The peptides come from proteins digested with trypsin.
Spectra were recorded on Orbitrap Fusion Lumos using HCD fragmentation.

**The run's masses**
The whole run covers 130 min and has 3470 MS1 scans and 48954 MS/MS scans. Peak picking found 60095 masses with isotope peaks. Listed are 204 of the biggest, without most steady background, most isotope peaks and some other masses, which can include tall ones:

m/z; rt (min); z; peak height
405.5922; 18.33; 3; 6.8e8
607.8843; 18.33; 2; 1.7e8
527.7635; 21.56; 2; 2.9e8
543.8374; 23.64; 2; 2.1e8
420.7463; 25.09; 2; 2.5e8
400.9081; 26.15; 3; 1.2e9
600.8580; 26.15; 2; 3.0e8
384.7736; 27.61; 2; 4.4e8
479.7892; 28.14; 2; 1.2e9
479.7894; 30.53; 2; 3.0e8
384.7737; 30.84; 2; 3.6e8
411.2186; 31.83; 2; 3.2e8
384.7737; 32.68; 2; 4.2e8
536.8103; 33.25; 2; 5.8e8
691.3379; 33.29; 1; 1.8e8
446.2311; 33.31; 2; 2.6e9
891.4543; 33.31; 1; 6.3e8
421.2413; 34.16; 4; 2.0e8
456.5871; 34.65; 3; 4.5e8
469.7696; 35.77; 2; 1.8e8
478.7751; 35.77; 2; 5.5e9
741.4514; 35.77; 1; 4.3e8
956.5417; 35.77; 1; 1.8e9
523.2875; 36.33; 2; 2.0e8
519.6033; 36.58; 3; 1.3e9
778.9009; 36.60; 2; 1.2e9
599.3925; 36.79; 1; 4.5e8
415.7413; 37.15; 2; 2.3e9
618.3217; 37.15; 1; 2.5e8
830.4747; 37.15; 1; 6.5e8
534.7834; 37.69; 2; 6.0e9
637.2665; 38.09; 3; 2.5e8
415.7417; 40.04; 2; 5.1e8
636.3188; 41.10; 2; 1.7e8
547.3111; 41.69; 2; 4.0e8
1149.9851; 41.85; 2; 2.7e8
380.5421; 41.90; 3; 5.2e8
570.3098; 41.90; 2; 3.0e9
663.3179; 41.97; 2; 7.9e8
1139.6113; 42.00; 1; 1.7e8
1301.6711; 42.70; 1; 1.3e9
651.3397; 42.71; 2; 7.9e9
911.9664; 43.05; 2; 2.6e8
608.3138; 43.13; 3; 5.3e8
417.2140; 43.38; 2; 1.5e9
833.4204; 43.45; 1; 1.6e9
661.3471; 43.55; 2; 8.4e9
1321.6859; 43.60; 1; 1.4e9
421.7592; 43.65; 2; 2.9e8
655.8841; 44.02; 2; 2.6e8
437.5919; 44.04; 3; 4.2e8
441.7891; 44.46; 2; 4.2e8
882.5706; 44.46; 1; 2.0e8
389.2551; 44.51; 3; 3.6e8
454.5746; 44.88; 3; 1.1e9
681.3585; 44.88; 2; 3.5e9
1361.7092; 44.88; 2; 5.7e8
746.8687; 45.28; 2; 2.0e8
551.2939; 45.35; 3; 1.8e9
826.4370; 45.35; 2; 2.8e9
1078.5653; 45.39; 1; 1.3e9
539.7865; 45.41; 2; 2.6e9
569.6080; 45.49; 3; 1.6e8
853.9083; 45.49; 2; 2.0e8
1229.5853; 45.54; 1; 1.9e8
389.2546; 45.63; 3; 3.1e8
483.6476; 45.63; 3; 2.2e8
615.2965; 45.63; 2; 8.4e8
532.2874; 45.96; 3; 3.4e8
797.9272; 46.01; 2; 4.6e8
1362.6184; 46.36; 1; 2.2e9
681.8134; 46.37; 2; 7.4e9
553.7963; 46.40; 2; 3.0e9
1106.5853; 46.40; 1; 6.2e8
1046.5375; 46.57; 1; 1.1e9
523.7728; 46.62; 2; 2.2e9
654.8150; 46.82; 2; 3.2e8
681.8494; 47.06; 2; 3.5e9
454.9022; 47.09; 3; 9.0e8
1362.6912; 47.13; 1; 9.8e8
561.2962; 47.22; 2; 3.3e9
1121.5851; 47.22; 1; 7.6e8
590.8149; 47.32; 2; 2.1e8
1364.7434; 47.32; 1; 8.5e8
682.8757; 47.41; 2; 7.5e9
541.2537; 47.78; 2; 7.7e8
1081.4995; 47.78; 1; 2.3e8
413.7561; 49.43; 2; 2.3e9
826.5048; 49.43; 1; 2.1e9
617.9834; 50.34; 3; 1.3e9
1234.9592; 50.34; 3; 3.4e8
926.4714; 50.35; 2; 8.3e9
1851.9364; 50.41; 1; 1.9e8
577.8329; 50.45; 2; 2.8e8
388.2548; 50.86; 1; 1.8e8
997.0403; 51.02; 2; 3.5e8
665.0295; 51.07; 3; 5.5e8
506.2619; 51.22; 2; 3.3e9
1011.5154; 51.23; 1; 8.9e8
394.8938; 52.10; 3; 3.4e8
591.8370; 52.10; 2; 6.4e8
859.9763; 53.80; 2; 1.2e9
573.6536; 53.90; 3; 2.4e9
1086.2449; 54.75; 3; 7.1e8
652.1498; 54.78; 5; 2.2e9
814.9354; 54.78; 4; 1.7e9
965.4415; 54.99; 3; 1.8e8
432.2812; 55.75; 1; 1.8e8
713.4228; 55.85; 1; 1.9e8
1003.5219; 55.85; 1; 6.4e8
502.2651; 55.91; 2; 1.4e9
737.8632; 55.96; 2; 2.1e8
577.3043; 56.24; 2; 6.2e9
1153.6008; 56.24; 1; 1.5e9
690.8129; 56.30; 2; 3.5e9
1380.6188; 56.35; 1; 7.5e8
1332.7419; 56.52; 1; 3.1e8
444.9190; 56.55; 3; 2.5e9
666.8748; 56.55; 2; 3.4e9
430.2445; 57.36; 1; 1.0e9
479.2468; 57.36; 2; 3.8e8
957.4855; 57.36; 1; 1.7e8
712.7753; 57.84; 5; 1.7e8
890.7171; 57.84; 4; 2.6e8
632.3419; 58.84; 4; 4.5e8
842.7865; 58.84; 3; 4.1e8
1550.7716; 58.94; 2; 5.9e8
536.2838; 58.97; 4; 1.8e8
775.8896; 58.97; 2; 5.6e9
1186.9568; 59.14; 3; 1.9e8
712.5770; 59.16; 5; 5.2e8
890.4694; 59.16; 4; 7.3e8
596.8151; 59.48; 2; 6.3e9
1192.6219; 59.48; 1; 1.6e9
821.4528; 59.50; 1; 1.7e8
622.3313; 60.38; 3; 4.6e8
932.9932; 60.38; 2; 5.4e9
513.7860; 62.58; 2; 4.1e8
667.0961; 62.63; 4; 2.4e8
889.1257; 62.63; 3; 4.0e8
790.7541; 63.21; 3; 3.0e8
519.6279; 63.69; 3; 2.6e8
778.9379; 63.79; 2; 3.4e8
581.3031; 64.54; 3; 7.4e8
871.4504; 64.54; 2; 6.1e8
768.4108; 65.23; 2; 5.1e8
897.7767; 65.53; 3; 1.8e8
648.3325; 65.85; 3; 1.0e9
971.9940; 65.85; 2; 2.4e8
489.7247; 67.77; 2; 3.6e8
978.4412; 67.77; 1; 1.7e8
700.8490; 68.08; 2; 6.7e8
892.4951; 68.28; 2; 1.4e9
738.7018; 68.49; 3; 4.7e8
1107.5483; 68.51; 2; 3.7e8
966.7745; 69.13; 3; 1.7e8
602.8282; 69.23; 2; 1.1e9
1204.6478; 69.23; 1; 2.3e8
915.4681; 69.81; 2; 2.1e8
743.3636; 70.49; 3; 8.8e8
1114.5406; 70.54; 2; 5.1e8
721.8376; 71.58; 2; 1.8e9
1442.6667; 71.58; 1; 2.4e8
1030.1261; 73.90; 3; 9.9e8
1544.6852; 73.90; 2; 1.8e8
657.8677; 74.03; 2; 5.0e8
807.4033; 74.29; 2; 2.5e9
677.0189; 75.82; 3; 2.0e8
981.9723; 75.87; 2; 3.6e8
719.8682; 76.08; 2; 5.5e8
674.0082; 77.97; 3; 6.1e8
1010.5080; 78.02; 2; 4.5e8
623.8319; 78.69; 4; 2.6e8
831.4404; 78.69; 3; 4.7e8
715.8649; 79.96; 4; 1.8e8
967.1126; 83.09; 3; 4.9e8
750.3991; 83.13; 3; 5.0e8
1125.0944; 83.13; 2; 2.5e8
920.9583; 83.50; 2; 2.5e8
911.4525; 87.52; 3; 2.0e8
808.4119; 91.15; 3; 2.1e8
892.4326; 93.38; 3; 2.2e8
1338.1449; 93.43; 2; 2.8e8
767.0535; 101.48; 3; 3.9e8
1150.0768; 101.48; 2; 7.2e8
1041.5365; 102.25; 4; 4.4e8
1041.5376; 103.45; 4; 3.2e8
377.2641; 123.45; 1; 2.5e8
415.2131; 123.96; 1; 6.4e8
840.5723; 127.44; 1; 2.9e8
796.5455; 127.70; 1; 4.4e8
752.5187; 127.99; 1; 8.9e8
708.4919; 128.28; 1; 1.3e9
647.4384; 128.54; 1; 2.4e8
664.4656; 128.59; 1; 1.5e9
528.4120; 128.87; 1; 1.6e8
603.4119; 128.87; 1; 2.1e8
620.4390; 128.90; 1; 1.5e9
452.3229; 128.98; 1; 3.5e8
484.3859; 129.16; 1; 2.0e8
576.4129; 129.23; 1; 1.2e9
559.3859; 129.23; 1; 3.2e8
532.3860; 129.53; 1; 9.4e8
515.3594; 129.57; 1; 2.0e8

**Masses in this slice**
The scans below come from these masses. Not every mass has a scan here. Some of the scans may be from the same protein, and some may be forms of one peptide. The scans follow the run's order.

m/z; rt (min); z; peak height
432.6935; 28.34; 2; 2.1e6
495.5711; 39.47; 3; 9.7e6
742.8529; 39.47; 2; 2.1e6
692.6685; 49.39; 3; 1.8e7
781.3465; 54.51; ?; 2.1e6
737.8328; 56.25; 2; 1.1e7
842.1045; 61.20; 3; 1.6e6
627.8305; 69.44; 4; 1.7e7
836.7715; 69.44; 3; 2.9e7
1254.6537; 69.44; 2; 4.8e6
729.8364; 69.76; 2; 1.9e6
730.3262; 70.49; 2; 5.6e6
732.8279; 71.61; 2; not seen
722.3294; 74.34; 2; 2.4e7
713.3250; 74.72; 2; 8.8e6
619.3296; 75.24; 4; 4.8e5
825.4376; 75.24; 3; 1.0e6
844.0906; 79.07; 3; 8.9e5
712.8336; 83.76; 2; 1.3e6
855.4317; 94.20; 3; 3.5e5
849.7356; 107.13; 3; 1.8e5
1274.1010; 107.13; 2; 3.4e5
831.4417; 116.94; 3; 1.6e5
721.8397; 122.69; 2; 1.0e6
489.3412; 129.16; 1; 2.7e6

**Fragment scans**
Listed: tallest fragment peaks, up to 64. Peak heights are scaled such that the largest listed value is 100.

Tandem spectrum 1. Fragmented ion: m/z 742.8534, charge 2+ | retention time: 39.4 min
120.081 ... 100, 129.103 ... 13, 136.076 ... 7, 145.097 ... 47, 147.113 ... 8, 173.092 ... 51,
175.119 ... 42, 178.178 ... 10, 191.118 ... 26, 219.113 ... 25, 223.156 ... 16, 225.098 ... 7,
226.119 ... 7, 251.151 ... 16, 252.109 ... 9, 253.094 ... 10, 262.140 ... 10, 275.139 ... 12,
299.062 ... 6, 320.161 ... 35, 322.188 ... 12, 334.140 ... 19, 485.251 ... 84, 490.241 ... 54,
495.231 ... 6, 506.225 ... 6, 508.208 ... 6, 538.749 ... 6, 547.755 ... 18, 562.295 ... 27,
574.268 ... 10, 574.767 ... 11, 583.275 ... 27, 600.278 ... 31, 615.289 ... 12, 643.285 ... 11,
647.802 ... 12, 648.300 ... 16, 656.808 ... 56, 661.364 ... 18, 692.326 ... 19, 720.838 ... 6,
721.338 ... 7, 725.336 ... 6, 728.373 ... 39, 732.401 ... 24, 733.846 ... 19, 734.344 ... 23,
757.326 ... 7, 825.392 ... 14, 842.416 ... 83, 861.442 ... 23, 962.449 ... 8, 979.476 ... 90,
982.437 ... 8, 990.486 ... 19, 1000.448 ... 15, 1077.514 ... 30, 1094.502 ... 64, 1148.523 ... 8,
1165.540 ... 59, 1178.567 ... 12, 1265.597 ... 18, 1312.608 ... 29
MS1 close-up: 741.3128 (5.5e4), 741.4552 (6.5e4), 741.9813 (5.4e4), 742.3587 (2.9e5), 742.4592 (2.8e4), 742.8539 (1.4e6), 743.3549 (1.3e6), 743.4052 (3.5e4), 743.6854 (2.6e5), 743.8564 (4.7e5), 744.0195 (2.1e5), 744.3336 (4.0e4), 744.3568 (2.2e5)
Top candidate: TAFADHNKDYFR (prob. 0.99)
Labelled peaks: 120.081: imm(F); 136.076: imm(Y); 145.097: a2; 173.092: b2; 175.119: y1; 191.118: int. AF-28; 219.113: int. AF; 225.098: int. DH-28; 252.109: int. HN; 253.094: int. DH; 320.161: b3; 322.188: y2; 334.140: int. FAD; 485.251: y3; 490.241: y7^2+; 495.231: int. DHNK; 506.225: b5; 538.749: y8-18^2+; 547.755: y8^2+; 574.268: y9-18^2+; 574.767: y9-18^2+ isotope; 583.275: y9^2+; 600.278: y4; 615.289: a6; 643.285: b6; 647.802: y10-18^2+; 648.300: y10-17^2+; 656.808: y10^2+; 692.326: y11^2+; 728.373: y5; 733.846: prec-18^2+; 734.344: prec-17^2+; 757.326: b7; 825.392: y6-17; 842.416: y6; 962.449: y7-17; 979.476: y7; 982.437: b9-18; 1000.448: b9; 1094.502: y8; 1148.523: y9-17; 1165.540: y9; 1312.608: y10

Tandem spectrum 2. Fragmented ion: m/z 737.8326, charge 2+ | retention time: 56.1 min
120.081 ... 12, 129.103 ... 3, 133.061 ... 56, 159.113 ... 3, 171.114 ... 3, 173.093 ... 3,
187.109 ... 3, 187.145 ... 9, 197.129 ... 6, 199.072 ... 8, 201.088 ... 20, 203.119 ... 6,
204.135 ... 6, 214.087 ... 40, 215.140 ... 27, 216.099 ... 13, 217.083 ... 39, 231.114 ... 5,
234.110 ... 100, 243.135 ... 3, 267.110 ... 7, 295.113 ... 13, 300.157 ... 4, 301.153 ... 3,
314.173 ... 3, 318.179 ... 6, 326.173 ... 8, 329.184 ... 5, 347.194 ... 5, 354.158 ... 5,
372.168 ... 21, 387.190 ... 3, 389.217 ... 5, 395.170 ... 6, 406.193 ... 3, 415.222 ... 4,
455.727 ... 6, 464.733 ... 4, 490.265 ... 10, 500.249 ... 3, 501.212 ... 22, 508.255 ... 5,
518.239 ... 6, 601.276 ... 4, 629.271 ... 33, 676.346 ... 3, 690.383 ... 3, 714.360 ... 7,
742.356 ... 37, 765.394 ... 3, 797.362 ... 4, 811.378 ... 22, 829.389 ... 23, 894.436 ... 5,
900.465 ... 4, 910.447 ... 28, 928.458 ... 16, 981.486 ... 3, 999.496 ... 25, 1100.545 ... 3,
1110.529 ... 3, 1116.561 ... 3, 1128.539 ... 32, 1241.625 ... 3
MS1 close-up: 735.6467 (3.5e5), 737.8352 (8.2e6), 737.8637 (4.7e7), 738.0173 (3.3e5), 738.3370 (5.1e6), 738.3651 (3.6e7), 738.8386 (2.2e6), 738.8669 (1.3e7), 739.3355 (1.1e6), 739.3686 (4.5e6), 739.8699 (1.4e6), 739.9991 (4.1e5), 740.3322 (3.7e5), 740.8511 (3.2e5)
Top candidate: FM(ox)LDDM(ox)SITANGK (prob. 0.90)
Labelled peaks: 120.081: imm(F); 129.103: y1-18; 187.109: y2-17; 204.135: y2; 231.114: b2-64; 295.113: b2; 301.153: y3-17; 318.179: y3; 389.217: y4; 490.265: y5; 690.383: y7; 1116.561: y11-64

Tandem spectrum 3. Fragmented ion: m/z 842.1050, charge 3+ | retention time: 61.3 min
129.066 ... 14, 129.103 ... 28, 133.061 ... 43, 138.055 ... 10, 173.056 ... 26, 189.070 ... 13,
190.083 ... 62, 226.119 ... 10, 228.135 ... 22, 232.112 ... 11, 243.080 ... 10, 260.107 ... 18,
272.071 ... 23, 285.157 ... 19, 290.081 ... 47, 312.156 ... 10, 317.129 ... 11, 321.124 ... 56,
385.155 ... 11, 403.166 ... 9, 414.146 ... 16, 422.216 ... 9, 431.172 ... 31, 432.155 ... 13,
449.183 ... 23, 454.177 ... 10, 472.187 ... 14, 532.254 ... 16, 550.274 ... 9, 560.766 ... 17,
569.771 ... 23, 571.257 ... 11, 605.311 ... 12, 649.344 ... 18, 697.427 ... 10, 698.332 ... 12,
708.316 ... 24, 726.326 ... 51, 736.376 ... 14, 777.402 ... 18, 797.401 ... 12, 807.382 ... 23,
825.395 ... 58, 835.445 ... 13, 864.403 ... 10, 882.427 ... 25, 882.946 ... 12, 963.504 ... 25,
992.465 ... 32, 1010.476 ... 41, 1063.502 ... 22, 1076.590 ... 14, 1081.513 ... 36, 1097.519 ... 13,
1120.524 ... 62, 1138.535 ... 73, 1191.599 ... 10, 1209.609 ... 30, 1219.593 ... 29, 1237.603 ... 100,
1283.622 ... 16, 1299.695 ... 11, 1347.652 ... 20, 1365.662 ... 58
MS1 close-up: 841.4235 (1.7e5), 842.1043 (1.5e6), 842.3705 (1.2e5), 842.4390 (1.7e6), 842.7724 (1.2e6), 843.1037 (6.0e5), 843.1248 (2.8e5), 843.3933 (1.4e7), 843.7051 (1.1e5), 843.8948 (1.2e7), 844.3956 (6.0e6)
Top candidate: DKGIGLIPTVNSPGHM(ox)DAILNAM(ox)K (prob. 0.55); another sequence or form (prob. 0.45)
Labelled peaks: 129.103: y1-18; 226.119: b2-18; 697.427: b7

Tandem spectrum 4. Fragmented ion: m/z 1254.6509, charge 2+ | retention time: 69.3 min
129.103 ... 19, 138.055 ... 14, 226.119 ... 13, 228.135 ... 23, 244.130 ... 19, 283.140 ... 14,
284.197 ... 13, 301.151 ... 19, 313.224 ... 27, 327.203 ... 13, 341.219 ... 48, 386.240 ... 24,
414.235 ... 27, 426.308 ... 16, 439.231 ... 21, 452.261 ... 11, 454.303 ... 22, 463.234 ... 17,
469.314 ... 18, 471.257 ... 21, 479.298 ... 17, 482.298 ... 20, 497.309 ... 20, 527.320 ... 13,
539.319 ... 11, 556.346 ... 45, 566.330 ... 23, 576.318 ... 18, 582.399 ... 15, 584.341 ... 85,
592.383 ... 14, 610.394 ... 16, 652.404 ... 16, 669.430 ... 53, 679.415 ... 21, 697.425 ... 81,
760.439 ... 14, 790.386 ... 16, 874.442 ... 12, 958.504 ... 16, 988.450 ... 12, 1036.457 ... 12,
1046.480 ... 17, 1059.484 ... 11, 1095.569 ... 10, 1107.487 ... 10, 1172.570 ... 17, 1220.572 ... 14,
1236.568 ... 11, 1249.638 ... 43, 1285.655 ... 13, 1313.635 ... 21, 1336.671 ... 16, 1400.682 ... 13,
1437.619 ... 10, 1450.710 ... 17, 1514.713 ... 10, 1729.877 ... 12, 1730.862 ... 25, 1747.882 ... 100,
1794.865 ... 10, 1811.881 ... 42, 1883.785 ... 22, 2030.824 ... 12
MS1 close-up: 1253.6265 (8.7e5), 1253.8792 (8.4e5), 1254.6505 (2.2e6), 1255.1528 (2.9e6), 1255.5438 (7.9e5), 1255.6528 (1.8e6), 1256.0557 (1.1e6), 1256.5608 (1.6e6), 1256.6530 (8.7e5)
Top candidate: DKGIGLIPTVNSPGHM(ox)DAILNAMK (prob. 0.98)
Labelled peaks: 129.103: y1-18; 226.119: b2-18; 228.135: int. GIG; 244.130: b2; 283.140: b3-18; 284.197: int. IGL; 301.151: b3; 341.219: int. ILN; 386.240: a4; 414.235: b4; 463.234: y4; 471.257: b5; 556.346: a6; 566.330: b6-18; 576.318: y5; 584.341: b6; 669.430: a7; 679.415: b7-18; 697.425: b7; 760.439: y7; 958.504: y9-64; 1095.569: y21-18^2+; 1249.638: y12-64; 1313.635: y12; 1336.671: y13-64; 1450.710: y14-64; 1514.713: y14; 1730.862: b17-18; 1747.882: y17-64; 1794.865: y17-17; 1811.881: y17

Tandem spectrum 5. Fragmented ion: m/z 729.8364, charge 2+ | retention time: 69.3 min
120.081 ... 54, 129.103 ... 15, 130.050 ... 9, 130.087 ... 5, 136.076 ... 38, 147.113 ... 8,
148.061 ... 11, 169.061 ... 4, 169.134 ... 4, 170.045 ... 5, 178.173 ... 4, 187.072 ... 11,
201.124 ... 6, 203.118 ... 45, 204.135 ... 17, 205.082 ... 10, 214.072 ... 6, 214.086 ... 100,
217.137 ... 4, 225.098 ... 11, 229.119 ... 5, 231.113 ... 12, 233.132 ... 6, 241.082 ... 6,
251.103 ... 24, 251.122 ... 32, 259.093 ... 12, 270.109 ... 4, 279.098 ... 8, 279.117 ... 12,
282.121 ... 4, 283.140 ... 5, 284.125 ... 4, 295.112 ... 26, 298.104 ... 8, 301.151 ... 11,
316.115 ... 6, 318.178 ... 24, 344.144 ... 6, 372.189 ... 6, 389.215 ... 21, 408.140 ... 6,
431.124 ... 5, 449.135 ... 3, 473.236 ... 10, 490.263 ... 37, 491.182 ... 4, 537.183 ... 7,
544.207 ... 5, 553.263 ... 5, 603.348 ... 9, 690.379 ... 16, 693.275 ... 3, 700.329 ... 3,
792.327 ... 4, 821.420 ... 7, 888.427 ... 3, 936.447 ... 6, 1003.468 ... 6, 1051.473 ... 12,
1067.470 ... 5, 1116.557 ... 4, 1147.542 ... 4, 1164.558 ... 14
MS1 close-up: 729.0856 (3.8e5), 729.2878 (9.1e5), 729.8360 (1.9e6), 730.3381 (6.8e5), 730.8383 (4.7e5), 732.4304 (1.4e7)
Compared with scan 2, this peptide measures about 15.99 Da lighter. The peaks in common include scan 2's b2, y2, y3, y4, y5 and y7.
Top candidate: FM(ox)LDDMSITANGK (prob. 0.99)
Labelled peaks: 120.081: imm(F); 129.103: y1-18; 130.087: y1-17; 147.113: y1; 204.135: y2; 231.113: b2-64; 295.112: b2; 301.151: y3-17; 318.178: y3; 344.144: int. LDD; 372.189: y4-17; 389.215: y4; 449.135: int. DDMS; 473.236: y5-17; 490.263: y5; 491.182: int. M(ox)LDD; 603.348: y6; 690.379: y7; 792.327: b7-64; 821.420: y8; 936.447: y9; 1051.473: y10; 1147.542: y11-17; 1164.558: y11

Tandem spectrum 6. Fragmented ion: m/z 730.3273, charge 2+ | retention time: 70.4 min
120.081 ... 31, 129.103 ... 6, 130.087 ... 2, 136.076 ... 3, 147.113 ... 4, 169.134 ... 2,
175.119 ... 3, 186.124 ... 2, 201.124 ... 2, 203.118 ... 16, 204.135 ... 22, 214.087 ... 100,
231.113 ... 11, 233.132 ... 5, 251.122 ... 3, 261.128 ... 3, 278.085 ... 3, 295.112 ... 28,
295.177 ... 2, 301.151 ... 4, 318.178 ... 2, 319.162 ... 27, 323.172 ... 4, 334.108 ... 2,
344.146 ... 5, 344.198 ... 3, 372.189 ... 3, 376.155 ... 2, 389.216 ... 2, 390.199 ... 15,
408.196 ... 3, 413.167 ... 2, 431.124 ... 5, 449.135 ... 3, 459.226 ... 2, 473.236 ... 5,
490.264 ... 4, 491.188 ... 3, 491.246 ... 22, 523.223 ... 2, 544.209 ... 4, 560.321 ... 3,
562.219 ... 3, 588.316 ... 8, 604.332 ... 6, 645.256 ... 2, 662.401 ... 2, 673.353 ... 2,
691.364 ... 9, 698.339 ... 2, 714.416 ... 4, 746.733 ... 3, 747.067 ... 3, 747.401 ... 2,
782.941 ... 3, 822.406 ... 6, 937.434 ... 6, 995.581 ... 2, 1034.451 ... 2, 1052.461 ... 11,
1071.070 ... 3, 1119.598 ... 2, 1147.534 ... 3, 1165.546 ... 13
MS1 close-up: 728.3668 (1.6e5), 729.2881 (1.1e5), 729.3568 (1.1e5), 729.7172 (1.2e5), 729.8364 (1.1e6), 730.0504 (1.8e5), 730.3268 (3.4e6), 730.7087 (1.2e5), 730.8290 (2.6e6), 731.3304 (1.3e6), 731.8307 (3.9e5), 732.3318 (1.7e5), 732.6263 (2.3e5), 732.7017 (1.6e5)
Compared with scan 5, this peptide measures about 0.98 Da heavier. Recurring here: that scan's b2, y1 and y2. Shifted by that mass: that scan's y3 to 319.162, y4 to 390.199, y5 to 491.246, y6 to 604.332, y7 to 691.364.
Top candidate: FM(ox)LDDMSITAN(deam)GK (prob. 0.95)
Labelled peaks: 120.081: imm(F); 129.103: y1-18; 130.087: y1-17; 147.113: y1; 186.124: y2-18; 201.124: int. SI; 204.135: y2; 231.113: b2-64; 233.132: int. M(ox)L-28; 261.128: int. M(ox)L; 295.112: b2; 301.151: y3-18; 319.162: y3; 334.108: int. DMS; 344.146: int. LDD; 344.198: b3-64; 372.189: y4-18; 376.155: int. M(ox)LD; 390.199: y4; 408.196: b3; 449.135: int. DDMS; 459.226: b4-64; 473.236: y5-18; 491.246: y5; 523.223: b4; 604.332: y6; 673.353: y7-18; 691.364: y7; 822.406: y8; 937.434: y9; 1034.451: y10-18; 1052.461: y10; 1147.534: y11-18; 1165.546: y11

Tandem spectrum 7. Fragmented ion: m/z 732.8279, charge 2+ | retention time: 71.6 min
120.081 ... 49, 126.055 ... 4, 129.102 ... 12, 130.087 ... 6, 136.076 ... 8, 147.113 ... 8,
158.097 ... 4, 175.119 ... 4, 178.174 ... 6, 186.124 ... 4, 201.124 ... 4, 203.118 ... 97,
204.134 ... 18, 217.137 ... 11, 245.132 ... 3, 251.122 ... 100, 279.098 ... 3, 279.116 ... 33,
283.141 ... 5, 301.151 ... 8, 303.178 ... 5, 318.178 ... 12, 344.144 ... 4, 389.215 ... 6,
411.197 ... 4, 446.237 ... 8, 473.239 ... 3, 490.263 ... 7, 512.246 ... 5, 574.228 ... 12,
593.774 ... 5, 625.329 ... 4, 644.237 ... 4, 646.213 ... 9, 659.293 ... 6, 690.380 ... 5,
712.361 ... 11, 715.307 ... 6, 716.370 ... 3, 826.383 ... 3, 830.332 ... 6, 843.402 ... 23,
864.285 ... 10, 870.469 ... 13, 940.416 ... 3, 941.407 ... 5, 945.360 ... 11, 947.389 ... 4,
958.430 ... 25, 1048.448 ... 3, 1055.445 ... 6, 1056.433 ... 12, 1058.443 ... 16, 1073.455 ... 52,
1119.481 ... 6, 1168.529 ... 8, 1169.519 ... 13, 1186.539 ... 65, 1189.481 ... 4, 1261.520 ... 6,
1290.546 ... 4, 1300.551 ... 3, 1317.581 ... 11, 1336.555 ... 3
Relative to scan 5, the neutral mass is about 5.98 Da heavier. The peaks in common include that scan's y1, y2, y3, y4, y5 and y7.
Top candidate: FMLDDMSITANGK and a sodium ion in place of a proton (+21.982 Da), position not fixed by the fragments (prob. 0.90)
Labelled peaks: 120.081: imm(F); 129.102: y1-18; 130.087: y1-17; 147.113: y1; 186.124: y2-18; 201.124: int. SI; 204.134: y2; 217.137: int. ML-28; 245.132: int. ML; 251.122: a2; 279.116: b2; 301.151: y3-17; 318.178: y3; 389.215: y4; 473.239: y5-17; 490.263: y5; 593.774: y11^2+; 644.237: b5; 659.293: y12^2+; 690.380: y7; 940.416: y9-18; 941.407: y9-17; 958.430: y9; 1055.445: y10-18; 1056.433: y10-17; 1073.455: y10; 1168.529: y11-18; 1169.519: y11-17; 1186.539: y11; 1261.520: b11; 1317.581: y12

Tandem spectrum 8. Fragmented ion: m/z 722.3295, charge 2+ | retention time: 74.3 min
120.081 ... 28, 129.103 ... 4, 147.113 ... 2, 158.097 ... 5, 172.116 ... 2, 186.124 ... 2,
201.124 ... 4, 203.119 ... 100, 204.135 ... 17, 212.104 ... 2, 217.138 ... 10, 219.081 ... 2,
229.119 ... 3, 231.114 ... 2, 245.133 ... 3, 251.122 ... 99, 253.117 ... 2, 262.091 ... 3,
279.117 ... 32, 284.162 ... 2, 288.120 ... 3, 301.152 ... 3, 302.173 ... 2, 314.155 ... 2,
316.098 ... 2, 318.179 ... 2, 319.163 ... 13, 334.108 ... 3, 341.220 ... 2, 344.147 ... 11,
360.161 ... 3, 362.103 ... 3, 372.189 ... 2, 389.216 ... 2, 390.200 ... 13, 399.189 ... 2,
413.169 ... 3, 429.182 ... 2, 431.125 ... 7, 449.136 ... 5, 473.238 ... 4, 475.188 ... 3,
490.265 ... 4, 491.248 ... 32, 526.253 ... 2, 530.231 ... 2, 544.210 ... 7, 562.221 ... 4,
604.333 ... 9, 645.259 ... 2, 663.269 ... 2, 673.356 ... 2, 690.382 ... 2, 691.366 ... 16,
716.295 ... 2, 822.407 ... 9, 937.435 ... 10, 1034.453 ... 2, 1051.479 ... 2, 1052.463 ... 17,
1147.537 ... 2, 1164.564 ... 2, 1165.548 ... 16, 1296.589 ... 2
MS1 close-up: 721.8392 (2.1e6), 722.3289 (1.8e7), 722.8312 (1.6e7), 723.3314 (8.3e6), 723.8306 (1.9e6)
Against scan 6, this peptide measures about 16.00 Da lighter. The peaks in common include that scan's y4, y5, y6, y7, y8, y9, y10 and y11. Moved by the same mass: that scan's b2 to 279.117.
Top candidate: FMLDDMSITAN(deam)GK (prob. 0.95)
Labelled peaks: 120.081: imm(F); 129.103: y1-18; 147.113: y1; 186.124: y2-18; 201.124: int. SI; 204.135: y2; 217.138: int. ML-28; 219.081: int. MS; 229.119: int. LD; 245.133: int. ML; 251.122: a2; 279.117: b2; 284.162: int. SIT-18; 288.120: int. TAN(deam); 301.152: y3-18; 302.173: int. SIT; 316.098: int. DMS-18; 319.163: y3; 334.108: int. DMS; 344.147: int. LDD; 360.161: int. MLD; 362.103: int. DDM; 372.189: y4-18; 390.200: y4; 449.136: int. DDMS; 473.238: y5-18; 475.188: int. MLDD; 491.248: y5; 604.333: y6; 673.356: y7-18; 691.366: y7; 822.407: y8; 937.435: y9; 1034.453: y10-18; 1052.463: y10; 1147.537: y11-18; 1165.548: y11; 1296.589: y12

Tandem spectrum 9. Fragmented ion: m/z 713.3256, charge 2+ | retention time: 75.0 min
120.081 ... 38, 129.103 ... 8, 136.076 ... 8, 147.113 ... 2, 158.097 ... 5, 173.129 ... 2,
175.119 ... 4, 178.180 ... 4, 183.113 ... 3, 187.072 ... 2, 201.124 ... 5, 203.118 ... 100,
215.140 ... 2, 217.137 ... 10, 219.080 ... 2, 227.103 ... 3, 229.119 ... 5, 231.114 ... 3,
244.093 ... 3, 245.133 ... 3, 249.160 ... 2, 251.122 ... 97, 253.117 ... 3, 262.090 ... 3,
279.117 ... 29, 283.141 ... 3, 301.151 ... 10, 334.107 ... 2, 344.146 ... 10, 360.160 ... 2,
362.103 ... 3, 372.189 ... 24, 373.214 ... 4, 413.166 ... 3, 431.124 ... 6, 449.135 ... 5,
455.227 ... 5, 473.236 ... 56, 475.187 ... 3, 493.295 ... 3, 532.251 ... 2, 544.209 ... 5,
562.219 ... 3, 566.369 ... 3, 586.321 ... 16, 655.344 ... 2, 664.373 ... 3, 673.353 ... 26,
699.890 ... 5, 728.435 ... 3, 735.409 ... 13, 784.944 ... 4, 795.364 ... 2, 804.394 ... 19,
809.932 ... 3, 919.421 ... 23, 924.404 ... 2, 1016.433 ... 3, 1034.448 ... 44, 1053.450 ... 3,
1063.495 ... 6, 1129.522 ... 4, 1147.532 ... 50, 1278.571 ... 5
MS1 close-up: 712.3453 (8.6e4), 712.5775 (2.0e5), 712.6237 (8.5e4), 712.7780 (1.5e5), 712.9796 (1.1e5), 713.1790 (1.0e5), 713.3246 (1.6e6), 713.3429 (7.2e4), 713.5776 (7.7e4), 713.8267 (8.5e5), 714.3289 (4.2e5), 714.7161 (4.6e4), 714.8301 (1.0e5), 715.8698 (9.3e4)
Relative to scan 8, this peptide measures about 18.01 Da lighter. Shared peaks include scan 8's b2 and y1. Shifted by that mass: that scan's y3 to 301.151, y4 to 372.189, y5 to 473.236, y6 to 586.321, y7 to 673.353.
Top candidate: FMLDDMSITAN(-nh3)GK (prob. 0.75); another sequence or form (prob. 0.25)
Labelled peaks: 120.081: imm(F); 129.103: y1-18; 147.113: y1; 173.129: int. SI-28; 183.113: int. SI-18; 201.124: int. SI; 215.140: int. IT; 217.137: int. ML-28; 219.080: int. MS; 229.119: int. LD; 245.133: int. ML; 251.122: a2; 279.117: b2; 283.141: y3-18; 301.151: y3; 334.107: int. DMS; 344.146: int. LDD; 360.160: int. MLD; 362.103: int. DDM; 372.189: y4; 449.135: int. DDMS; 455.227: y5-18; 473.236: y5; 475.187: int. MLDD; 586.321: y6; 655.344: y7-18; 673.353: y7; 804.394: y8; 919.421: y9; 1016.433: y10-18; 1034.448: y10; 1129.522: y11-18; 1147.532: y11; 1278.571: y12

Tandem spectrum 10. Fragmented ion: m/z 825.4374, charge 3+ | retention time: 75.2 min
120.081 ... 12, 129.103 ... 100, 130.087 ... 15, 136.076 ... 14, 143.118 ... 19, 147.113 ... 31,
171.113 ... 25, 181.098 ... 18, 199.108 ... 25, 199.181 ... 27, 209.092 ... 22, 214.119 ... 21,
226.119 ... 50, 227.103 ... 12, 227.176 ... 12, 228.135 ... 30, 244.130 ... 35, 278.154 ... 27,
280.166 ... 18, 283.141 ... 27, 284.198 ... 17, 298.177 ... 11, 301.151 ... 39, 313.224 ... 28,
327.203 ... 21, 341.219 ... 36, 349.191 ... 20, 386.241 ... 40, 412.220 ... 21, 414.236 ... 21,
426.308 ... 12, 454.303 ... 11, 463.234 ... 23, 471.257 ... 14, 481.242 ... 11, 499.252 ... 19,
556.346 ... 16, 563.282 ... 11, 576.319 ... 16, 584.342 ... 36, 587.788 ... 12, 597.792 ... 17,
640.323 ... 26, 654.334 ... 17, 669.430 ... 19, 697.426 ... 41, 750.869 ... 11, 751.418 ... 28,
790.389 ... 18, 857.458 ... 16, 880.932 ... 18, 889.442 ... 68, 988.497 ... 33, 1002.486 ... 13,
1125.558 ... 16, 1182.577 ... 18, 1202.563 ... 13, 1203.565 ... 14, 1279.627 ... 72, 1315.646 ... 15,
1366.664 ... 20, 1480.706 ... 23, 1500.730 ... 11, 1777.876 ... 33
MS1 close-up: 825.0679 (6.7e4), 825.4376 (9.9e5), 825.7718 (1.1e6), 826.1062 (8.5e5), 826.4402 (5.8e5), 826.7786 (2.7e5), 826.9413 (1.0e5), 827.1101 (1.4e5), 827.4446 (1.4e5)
Compared with scan 4, this peptide measures about 34.00 Da lighter. Recurring here: scan 4's b2, b3, b4, b5, b6, b7, y4 and y5. Shifted by that mass: scan 4's y12 to 1279.627, y14 to 1480.706, y17 to 1777.876.
Top candidate: DKGIGLIPTVNSPGHMD(-h2o)AILNAMK (prob. 0.85); another sequence or form (prob. 0.15)
Labelled peaks: 129.103: y1-18; 130.087: y1-17; 143.118: int. GI-28; 147.113: y1; 171.113: int. GI; 199.108: b4-17^2+; 199.181: int. LI-28; 214.119: int. VN; 226.119: b2-18; 227.103: b2-17; 227.176: int. LI; 228.135: int. LN; 244.130: b2; 278.154: y2; 280.166: int. PTV-18; 283.141: b3-18; 284.198: int. IGL; 298.177: int. PTV; 301.151: b3; 341.219: int. ILN; 349.191: y3; 386.241: a4; 412.220: int. PTVN; 414.236: b4; 463.234: y4; 471.257: b5; 499.252: int. PTVNS; 556.346: a6; 563.282: y10^2+; 576.319: y5; 584.342: b6; 640.323: y12^2+; 669.430: a7; 697.426: b7; 790.389: y15^2+; 857.458: y8; 880.932: y17-17^2+; 889.442: y17^2+; 988.497: y9; 1125.558: y10; 1182.577: y11; 1279.627: y12; 1366.664: y13; 1480.706: y14; 1777.876: y17

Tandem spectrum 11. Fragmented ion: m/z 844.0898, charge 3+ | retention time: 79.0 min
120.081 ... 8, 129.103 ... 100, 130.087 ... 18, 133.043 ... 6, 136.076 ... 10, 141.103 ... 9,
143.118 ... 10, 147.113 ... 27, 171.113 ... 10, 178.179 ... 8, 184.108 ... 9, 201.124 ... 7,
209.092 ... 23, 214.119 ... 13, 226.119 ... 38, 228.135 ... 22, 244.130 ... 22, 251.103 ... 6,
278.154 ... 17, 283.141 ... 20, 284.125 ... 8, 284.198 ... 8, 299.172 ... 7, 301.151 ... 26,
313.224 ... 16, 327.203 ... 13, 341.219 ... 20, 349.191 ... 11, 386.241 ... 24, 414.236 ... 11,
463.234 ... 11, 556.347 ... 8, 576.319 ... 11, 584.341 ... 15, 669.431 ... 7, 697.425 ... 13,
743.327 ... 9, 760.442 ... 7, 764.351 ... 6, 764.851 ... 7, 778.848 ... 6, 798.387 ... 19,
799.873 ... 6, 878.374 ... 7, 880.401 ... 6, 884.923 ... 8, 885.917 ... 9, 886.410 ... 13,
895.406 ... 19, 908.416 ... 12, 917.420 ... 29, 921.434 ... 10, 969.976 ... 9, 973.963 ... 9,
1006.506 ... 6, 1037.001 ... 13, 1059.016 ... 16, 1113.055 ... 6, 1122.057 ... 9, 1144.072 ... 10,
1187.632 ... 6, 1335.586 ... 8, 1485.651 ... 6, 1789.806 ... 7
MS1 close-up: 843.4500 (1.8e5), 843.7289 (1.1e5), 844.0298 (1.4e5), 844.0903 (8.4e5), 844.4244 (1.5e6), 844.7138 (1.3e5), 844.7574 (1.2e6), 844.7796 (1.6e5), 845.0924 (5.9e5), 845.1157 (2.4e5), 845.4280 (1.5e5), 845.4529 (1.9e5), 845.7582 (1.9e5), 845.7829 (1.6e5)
Compared with scan 4, the neutral mass is about 21.96 Da heavier. Recurring here: scan 4's b2, b3, b4, b6, b7, y4, y5 and y7. Shifted by that mass: scan 4's y12 to 1335.586.
Top candidate: DKGIGLIPTVNSPGHMDAILNAMK with a calcium ion in place of two protons (+37.947 Da) (unlocalised) (prob. 0.90)
Labelled peaks: 129.103: y1-18; 130.087: y1-17; 143.118: int. GI-28; 147.113: y1; 171.113: int. GI; 201.124: int. TV; 214.119: int. VN; 226.119: b2-18; 228.135: int. LN; 244.130: b2; 278.154: y2; 283.141: b3-18; 284.125: b3-17; 284.198: int. IGL; 299.172: int. LNA; 301.151: b3; 341.219: int. ILN; 349.191: y3; 386.241: a4; 414.236: b4; 463.234: y4; 556.347: a6; 576.319: y5; 584.341: b6; 669.431: a7; 697.425: b7; 760.442: y7; 885.917: b17^2+; 895.406: y8-18; 908.416: y17-18^2+; 917.420: y17^2+; 921.434: b18^2+; 973.963: y18^2+; 1059.016: y20^2+; 1144.072: y22^2+; 1335.586: y12

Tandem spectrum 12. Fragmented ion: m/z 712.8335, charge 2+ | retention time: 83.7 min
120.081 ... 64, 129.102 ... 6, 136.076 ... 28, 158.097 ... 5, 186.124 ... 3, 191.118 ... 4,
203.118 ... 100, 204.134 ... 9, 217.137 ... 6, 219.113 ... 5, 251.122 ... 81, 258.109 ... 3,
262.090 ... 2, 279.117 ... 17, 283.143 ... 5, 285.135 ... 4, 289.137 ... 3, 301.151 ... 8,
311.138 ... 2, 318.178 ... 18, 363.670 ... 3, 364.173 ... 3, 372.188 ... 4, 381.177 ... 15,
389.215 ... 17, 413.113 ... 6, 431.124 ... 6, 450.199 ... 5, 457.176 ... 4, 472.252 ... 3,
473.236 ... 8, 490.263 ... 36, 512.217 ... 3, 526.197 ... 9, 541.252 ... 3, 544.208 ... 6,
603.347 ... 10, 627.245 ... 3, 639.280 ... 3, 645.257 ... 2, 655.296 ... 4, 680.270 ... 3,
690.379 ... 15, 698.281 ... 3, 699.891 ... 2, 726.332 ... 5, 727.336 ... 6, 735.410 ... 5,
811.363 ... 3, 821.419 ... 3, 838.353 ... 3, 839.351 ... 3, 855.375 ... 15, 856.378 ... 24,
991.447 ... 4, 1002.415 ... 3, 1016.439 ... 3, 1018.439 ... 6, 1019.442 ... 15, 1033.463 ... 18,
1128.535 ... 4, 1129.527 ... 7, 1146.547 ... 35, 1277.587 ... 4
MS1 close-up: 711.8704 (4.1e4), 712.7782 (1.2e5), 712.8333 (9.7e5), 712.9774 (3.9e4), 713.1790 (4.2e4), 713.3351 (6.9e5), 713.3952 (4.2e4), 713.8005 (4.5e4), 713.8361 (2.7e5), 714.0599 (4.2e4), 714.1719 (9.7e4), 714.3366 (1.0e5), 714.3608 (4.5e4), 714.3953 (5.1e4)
Top candidate: FMLDD(-h2o)MSITANGK (prob. 0.45); FMLD(-h2o)DMSITANGK (prob. 0.45)
These differ only in where the modification sits.
Labelled peaks (top candidate): 120.081: imm(F); 129.102: y1-18; 186.124: y2-18; 204.134: y2; 251.122: a2; 279.117: b2; 301.151: y3-17; 318.178: y3; 372.188: y4-17; 389.215: y4; 431.124: int. DD(-h2o)MS; 457.176: int. MLDD(-h2o); 472.252: y5-18; 473.236: y5-17; 490.263: y5; 603.347: y6; 690.379: y7; 821.419: y8; 1016.439: y10-17; 1018.439: b9-18; 1033.463: y10; 1128.535: y11-18; 1129.527: y11-17; 1146.547: y11; 1277.587: y12

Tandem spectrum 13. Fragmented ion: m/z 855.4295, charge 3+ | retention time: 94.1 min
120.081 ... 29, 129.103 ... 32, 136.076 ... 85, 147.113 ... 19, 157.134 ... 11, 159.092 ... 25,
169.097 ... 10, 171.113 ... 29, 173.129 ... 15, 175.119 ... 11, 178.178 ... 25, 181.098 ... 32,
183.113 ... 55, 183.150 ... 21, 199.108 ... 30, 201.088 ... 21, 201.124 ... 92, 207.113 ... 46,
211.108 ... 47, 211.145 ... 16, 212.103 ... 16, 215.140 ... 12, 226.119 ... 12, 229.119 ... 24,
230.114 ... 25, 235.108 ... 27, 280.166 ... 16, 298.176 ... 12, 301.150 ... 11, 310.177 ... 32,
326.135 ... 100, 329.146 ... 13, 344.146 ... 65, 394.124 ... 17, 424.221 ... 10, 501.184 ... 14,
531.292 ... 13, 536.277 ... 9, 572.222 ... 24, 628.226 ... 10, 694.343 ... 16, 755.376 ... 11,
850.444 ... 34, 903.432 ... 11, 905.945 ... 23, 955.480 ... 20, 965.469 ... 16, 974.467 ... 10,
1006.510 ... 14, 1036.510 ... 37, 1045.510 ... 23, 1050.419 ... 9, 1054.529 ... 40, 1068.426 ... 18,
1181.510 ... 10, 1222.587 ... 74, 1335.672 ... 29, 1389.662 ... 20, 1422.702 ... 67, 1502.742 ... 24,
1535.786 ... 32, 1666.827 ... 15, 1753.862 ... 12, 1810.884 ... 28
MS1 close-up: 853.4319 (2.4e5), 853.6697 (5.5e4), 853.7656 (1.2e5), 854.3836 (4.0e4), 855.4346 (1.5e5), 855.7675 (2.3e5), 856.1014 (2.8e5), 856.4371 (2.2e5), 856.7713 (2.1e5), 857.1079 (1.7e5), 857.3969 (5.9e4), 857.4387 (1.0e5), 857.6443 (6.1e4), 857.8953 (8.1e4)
Top candidate: EVDLPTVGSMLSIWADRPSAEYK (prob. 0.99)
Labelled peaks: 129.103: y1-18; 136.076: imm(Y); 147.113: y1; 159.092: imm(W); 171.113: int. PT-28; 181.098: int. PT-18; 183.150: int. LP-28; 199.108: int. PT; 201.088: int. AE; 201.124: a2; 211.108: b2-18; 211.145: int. LP; 229.119: b2; 280.166: int. PTV-18; 298.176: int. PTV; 310.177: y2; 326.135: b3-18; 344.146: b3; 536.277: b5-18; 694.343: y6; 850.444: y7; 905.945: y16^2+; 955.480: y17^2+; 965.469: y8; 1036.510: y9; 1054.529: y19^2+; 1222.587: y10; 1335.672: y11; 1422.702: y12; 1535.786: y13; 1666.827: y14; 1753.862: y15; 1810.884: y16

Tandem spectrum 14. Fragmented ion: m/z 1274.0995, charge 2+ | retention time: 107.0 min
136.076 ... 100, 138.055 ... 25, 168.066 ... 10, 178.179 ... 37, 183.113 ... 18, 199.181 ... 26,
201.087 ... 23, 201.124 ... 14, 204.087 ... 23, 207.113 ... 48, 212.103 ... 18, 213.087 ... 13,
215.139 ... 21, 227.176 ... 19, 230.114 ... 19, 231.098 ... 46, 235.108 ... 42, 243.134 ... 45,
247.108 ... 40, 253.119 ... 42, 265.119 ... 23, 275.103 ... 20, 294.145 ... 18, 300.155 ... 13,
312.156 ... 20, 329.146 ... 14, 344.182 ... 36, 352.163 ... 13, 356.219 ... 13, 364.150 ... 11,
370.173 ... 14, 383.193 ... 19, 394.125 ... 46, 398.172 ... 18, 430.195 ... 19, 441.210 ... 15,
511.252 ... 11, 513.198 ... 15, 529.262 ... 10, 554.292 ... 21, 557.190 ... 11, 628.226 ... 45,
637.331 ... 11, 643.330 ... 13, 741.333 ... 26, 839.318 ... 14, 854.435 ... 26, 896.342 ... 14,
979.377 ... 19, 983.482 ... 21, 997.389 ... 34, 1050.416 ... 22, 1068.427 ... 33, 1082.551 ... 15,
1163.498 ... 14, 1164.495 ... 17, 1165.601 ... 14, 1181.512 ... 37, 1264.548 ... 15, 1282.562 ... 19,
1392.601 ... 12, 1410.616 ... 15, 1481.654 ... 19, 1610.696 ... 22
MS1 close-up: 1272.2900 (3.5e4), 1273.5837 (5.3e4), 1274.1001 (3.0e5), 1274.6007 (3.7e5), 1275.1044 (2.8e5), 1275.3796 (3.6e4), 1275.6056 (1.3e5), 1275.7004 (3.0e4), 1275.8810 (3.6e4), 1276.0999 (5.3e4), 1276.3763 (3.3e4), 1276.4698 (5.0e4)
Top candidate: AYYDDPNGTALTQAEVTELIEYA (prob. 0.99)
Labelled peaks: 136.076: imm(Y); 183.113: int. VT-18; 199.181: int. LI-28; 201.087: int. AE; 201.124: int. VT; 207.113: a2; 212.103: int. PN; 213.087: int. DP; 215.139: int. LT; 227.176: int. LI; 230.114: int. TQ; 231.098: int. TE; 235.108: b2; 243.134: int. EL; 253.119: y2; 300.155: int. AEV; 329.146: int. QAE; 344.182: int. TEL; 356.219: int. ELI; 364.150: y3-18; 370.173: a3; 394.125: int. YDD; 398.172: b3; 430.195: int. TQAE; 441.210: int. PNGTA; 513.198: b4; 554.292: int. PNGTAL; 557.190: int. YYDD; 628.226: b5; 839.318: b7; 896.342: b8; 979.377: b9-18; 997.389: b9; 1050.416: b10-18; 1068.427: b10; 1163.498: b11-18; 1164.495: b11-18 isotope; 1181.512: b11; 1264.548: b12-18; 1282.562: b12; 1392.601: b13-18; 1410.616: b13; 1481.654: b14; 1610.696: b15

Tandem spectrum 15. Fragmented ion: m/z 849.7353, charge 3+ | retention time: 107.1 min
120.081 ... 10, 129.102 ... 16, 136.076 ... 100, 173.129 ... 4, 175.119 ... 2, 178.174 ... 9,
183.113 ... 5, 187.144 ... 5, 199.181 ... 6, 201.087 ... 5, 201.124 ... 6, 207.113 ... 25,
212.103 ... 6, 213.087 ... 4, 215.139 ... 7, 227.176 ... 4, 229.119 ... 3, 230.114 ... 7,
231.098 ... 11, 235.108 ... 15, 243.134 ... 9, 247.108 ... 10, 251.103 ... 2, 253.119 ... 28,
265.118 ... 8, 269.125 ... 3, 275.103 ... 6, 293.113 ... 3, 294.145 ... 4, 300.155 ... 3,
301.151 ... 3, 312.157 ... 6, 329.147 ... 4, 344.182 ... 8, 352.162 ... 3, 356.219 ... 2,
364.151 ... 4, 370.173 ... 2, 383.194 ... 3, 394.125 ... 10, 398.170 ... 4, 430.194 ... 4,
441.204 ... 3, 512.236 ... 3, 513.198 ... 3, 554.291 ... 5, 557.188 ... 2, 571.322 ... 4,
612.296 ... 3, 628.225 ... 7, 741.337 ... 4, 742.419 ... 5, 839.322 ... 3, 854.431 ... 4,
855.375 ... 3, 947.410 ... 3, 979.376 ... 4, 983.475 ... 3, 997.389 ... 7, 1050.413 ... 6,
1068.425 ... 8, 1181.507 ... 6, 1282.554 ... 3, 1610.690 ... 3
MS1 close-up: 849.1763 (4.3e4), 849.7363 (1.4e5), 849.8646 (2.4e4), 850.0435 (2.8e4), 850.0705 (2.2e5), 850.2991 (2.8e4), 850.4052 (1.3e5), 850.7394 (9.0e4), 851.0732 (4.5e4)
The same neutral mass as scan 14, in a different charge state and at about the same time. Recurring here: that scan's b5, b7, b9, b10, b11, b12, b15 and y2.
Top candidate: AYYDDPNGTALTQAEVTELIEYA (prob. 0.99)
Labelled peaks: 136.076: imm(Y); 173.129: int. VT-28; 183.113: int. VT-18; 187.144: int. LT-28; 199.181: int. LI-28; 201.087: int. AE; 201.124: int. VT; 207.113: a2; 212.103: int. PN; 213.087: int. DP; 215.139: int. LT; 227.176: int. LI; 229.119: int. EV; 230.114: int. TQ; 231.098: int. TE; 235.108: b2; 243.134: int. EL; 253.119: y2; 265.118: int. EY-28; 269.125: int. PNG; 275.103: int. EY-18; 293.113: int. EY; 300.155: int. AEV; 301.151: int. TQA; 329.147: int. QAE; 344.182: int. TEL; 356.219: int. ELI; 364.151: y3-18; 370.173: a3; 394.125: int. YDD; 398.170: b3; 430.194: int. TQAE; 513.198: b4; 554.291: int. PNGTAL; 557.188: int. YYDD; 628.225: b5; 839.322: b7; 979.376: b9-18; 997.389: b9; 1050.413: b10-18; 1068.425: b10; 1181.507: b11; 1282.554: b12; 1610.690: b15

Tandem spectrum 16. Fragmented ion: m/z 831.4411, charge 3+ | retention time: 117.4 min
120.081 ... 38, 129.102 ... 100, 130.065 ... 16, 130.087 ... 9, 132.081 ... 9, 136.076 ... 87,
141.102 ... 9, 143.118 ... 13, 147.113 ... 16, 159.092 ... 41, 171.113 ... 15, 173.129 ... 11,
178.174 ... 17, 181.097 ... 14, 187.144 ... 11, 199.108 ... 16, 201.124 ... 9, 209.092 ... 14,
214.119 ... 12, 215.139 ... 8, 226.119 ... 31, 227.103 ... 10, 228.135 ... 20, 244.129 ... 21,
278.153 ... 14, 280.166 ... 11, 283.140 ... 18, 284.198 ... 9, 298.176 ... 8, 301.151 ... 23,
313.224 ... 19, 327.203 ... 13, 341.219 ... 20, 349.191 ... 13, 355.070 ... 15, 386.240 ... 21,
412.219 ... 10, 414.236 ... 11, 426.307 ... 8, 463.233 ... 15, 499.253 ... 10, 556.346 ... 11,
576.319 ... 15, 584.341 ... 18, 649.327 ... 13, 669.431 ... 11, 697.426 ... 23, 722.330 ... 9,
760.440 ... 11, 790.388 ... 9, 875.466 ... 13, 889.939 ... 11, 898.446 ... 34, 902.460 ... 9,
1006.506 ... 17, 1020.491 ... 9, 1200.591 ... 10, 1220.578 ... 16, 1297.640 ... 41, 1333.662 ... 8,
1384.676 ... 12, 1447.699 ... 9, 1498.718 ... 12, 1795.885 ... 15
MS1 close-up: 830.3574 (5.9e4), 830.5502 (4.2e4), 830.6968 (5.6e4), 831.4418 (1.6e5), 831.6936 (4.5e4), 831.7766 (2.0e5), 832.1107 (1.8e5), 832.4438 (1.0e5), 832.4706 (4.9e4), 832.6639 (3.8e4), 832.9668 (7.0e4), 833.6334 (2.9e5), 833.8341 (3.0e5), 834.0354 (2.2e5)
Relative to scan 4, this peptide measures about 15.99 Da lighter. The peaks in common include scan 4's b2, b3, b4, b6, b7, y4, y5 and y7. Shifted by that mass: that scan's y12 to 1297.640, y14 to 1498.718, y17 to 1795.885.
Top candidate: DKGIGLIPTVNSPGHMDAILNAMK (prob. 0.99)
Labelled peaks: 129.102: y1-18; 130.087: y1-17; 143.118: int. GI-28; 147.113: y1; 171.113: int. GI; 173.129: int. TV-28; 199.108: b4-17^2+; 201.124: int. TV; 214.119: int. VN; 226.119: b2-18; 227.103: b2-17; 228.135: int. LN; 244.129: b2; 278.153: y2; 280.166: int. PTV-18; 283.140: b3-18; 284.198: int. IGL; 298.176: int. PTV; 301.151: b3; 341.219: int. ILN; 349.191: y3; 386.240: a4; 412.219: int. PTVN; 414.236: b4; 463.233: y4; 499.253: int. PTVNS; 556.346: a6; 576.319: y5; 584.341: b6; 649.327: y12^2+; 669.431: a7; 697.426: b7; 760.440: y7; 790.388: y15-18^2+; 875.466: y8; 889.939: y17-17^2+; 898.446: y17^2+; 902.460: b18^2+; 1006.506: y9; 1200.591: y11; 1297.640: y12; 1384.676: y13; 1498.718: y14; 1795.885: y17

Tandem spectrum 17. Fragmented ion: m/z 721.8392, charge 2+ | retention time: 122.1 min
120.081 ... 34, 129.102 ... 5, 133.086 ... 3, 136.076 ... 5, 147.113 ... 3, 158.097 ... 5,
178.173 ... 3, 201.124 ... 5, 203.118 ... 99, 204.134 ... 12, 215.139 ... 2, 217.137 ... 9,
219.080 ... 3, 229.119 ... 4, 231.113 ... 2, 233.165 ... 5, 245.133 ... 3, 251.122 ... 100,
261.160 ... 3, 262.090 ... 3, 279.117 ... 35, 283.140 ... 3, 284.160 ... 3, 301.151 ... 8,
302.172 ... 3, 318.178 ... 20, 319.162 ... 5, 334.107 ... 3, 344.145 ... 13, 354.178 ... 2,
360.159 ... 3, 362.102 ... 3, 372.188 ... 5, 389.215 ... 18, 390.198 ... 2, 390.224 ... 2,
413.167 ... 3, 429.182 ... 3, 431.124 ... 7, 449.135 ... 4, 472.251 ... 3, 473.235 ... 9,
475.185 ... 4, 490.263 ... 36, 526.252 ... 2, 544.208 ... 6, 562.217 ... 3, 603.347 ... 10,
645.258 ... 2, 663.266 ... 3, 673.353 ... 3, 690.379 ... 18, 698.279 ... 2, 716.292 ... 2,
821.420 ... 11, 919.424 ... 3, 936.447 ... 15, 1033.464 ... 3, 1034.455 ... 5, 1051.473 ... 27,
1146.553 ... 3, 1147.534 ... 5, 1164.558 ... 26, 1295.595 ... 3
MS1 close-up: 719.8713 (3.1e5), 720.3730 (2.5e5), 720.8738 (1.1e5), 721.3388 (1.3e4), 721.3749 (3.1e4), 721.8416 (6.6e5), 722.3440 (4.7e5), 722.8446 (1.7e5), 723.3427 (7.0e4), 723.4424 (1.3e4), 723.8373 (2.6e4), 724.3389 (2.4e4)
Relative to scan 8, this peptide measures about 0.98 Da lighter. The peaks in common include scan 8's b2, y1 and y2. Shifted by that mass: that scan's y3 to 318.178, y4 to 389.215, y5 to 490.263, y6 to 603.347, y7 to 690.379.
Top candidate: FMLDDMSITANGK (prob. 0.99)
Labelled peaks: 120.081: imm(F); 129.102: y1-18; 147.113: y1; 201.124: int. SI; 204.134: y2; 215.139: int. IT; 217.137: int. ML-28; 219.080: int. MS; 229.119: int. LD; 245.133: int. ML; 251.122: a2; 279.117: b2; 284.160: int. SIT-18; 301.151: y3-17; 302.172: int. SIT; 318.178: y3; 334.107: int. DMS; 344.145: int. LDD; 360.159: int. MLD; 362.102: int. DDM; 372.188: y4-17; 389.215: y4; 449.135: int. DDMS; 472.251: y5-18; 473.235: y5-17; 475.185: int. MLDD; 490.263: y5; 603.347: y6; 673.353: y7-17; 690.379: y7; 821.420: y8; 919.424: y9-17; 936.447: y9; 1033.464: y10-18; 1034.455: y10-17; 1051.473: y10; 1146.553: y11-18; 1147.534: y11-17; 1164.558: y11; 1295.595: y12

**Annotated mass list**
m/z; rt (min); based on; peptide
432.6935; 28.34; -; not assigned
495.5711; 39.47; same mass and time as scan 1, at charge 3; TAFADHNKDYFR
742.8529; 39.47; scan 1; TAFADHNKDYFR
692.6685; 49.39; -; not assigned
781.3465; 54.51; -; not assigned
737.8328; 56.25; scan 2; FM(ox)LDDM(ox)SITANGK
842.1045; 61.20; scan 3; DKGIGLIPTVNSPGHM(ox)DAILNAM(ox)K (uncertain)
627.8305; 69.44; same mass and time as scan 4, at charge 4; DKGIGLIPTVNSPGHM(ox)DAILNAMK
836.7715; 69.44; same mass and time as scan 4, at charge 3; DKGIGLIPTVNSPGHM(ox)DAILNAMK
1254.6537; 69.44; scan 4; DKGIGLIPTVNSPGHM(ox)DAILNAMK
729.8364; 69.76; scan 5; FM(ox)LDDMSITANGK
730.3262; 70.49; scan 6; FM(ox)LDDMSITAN(deam)GK
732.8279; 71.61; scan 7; FMLDDMSITANGK, carrying a sodium ion in place of a proton (+21.982 Da) at an undetermined site
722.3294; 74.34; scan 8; FMLDDMSITAN(deam)GK
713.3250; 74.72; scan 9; FMLDDMSITAN(-nh3)GK (uncertain)
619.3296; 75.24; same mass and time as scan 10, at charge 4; DKGIGLIPTVNSPGHMD(-h2o)AILNAMK
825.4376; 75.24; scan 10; DKGIGLIPTVNSPGHMD(-h2o)AILNAMK
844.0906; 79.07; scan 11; DKGIGLIPTVNSPGHMDAILNAMK plus a calcium ion in place of two protons (+37.947 Da), site not determined
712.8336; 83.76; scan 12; FMLDD(-h2o)MSITANGK (site uncertain)
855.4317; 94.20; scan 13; EVDLPTVGSMLSIWADRPSAEYK
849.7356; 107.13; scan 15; AYYDDPNGTALTQAEVTELIEYA
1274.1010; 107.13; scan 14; AYYDDPNGTALTQAEVTELIEYA
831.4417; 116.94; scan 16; DKGIGLIPTVNSPGHMDAILNAMK
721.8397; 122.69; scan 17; FMLDDMSITANGK
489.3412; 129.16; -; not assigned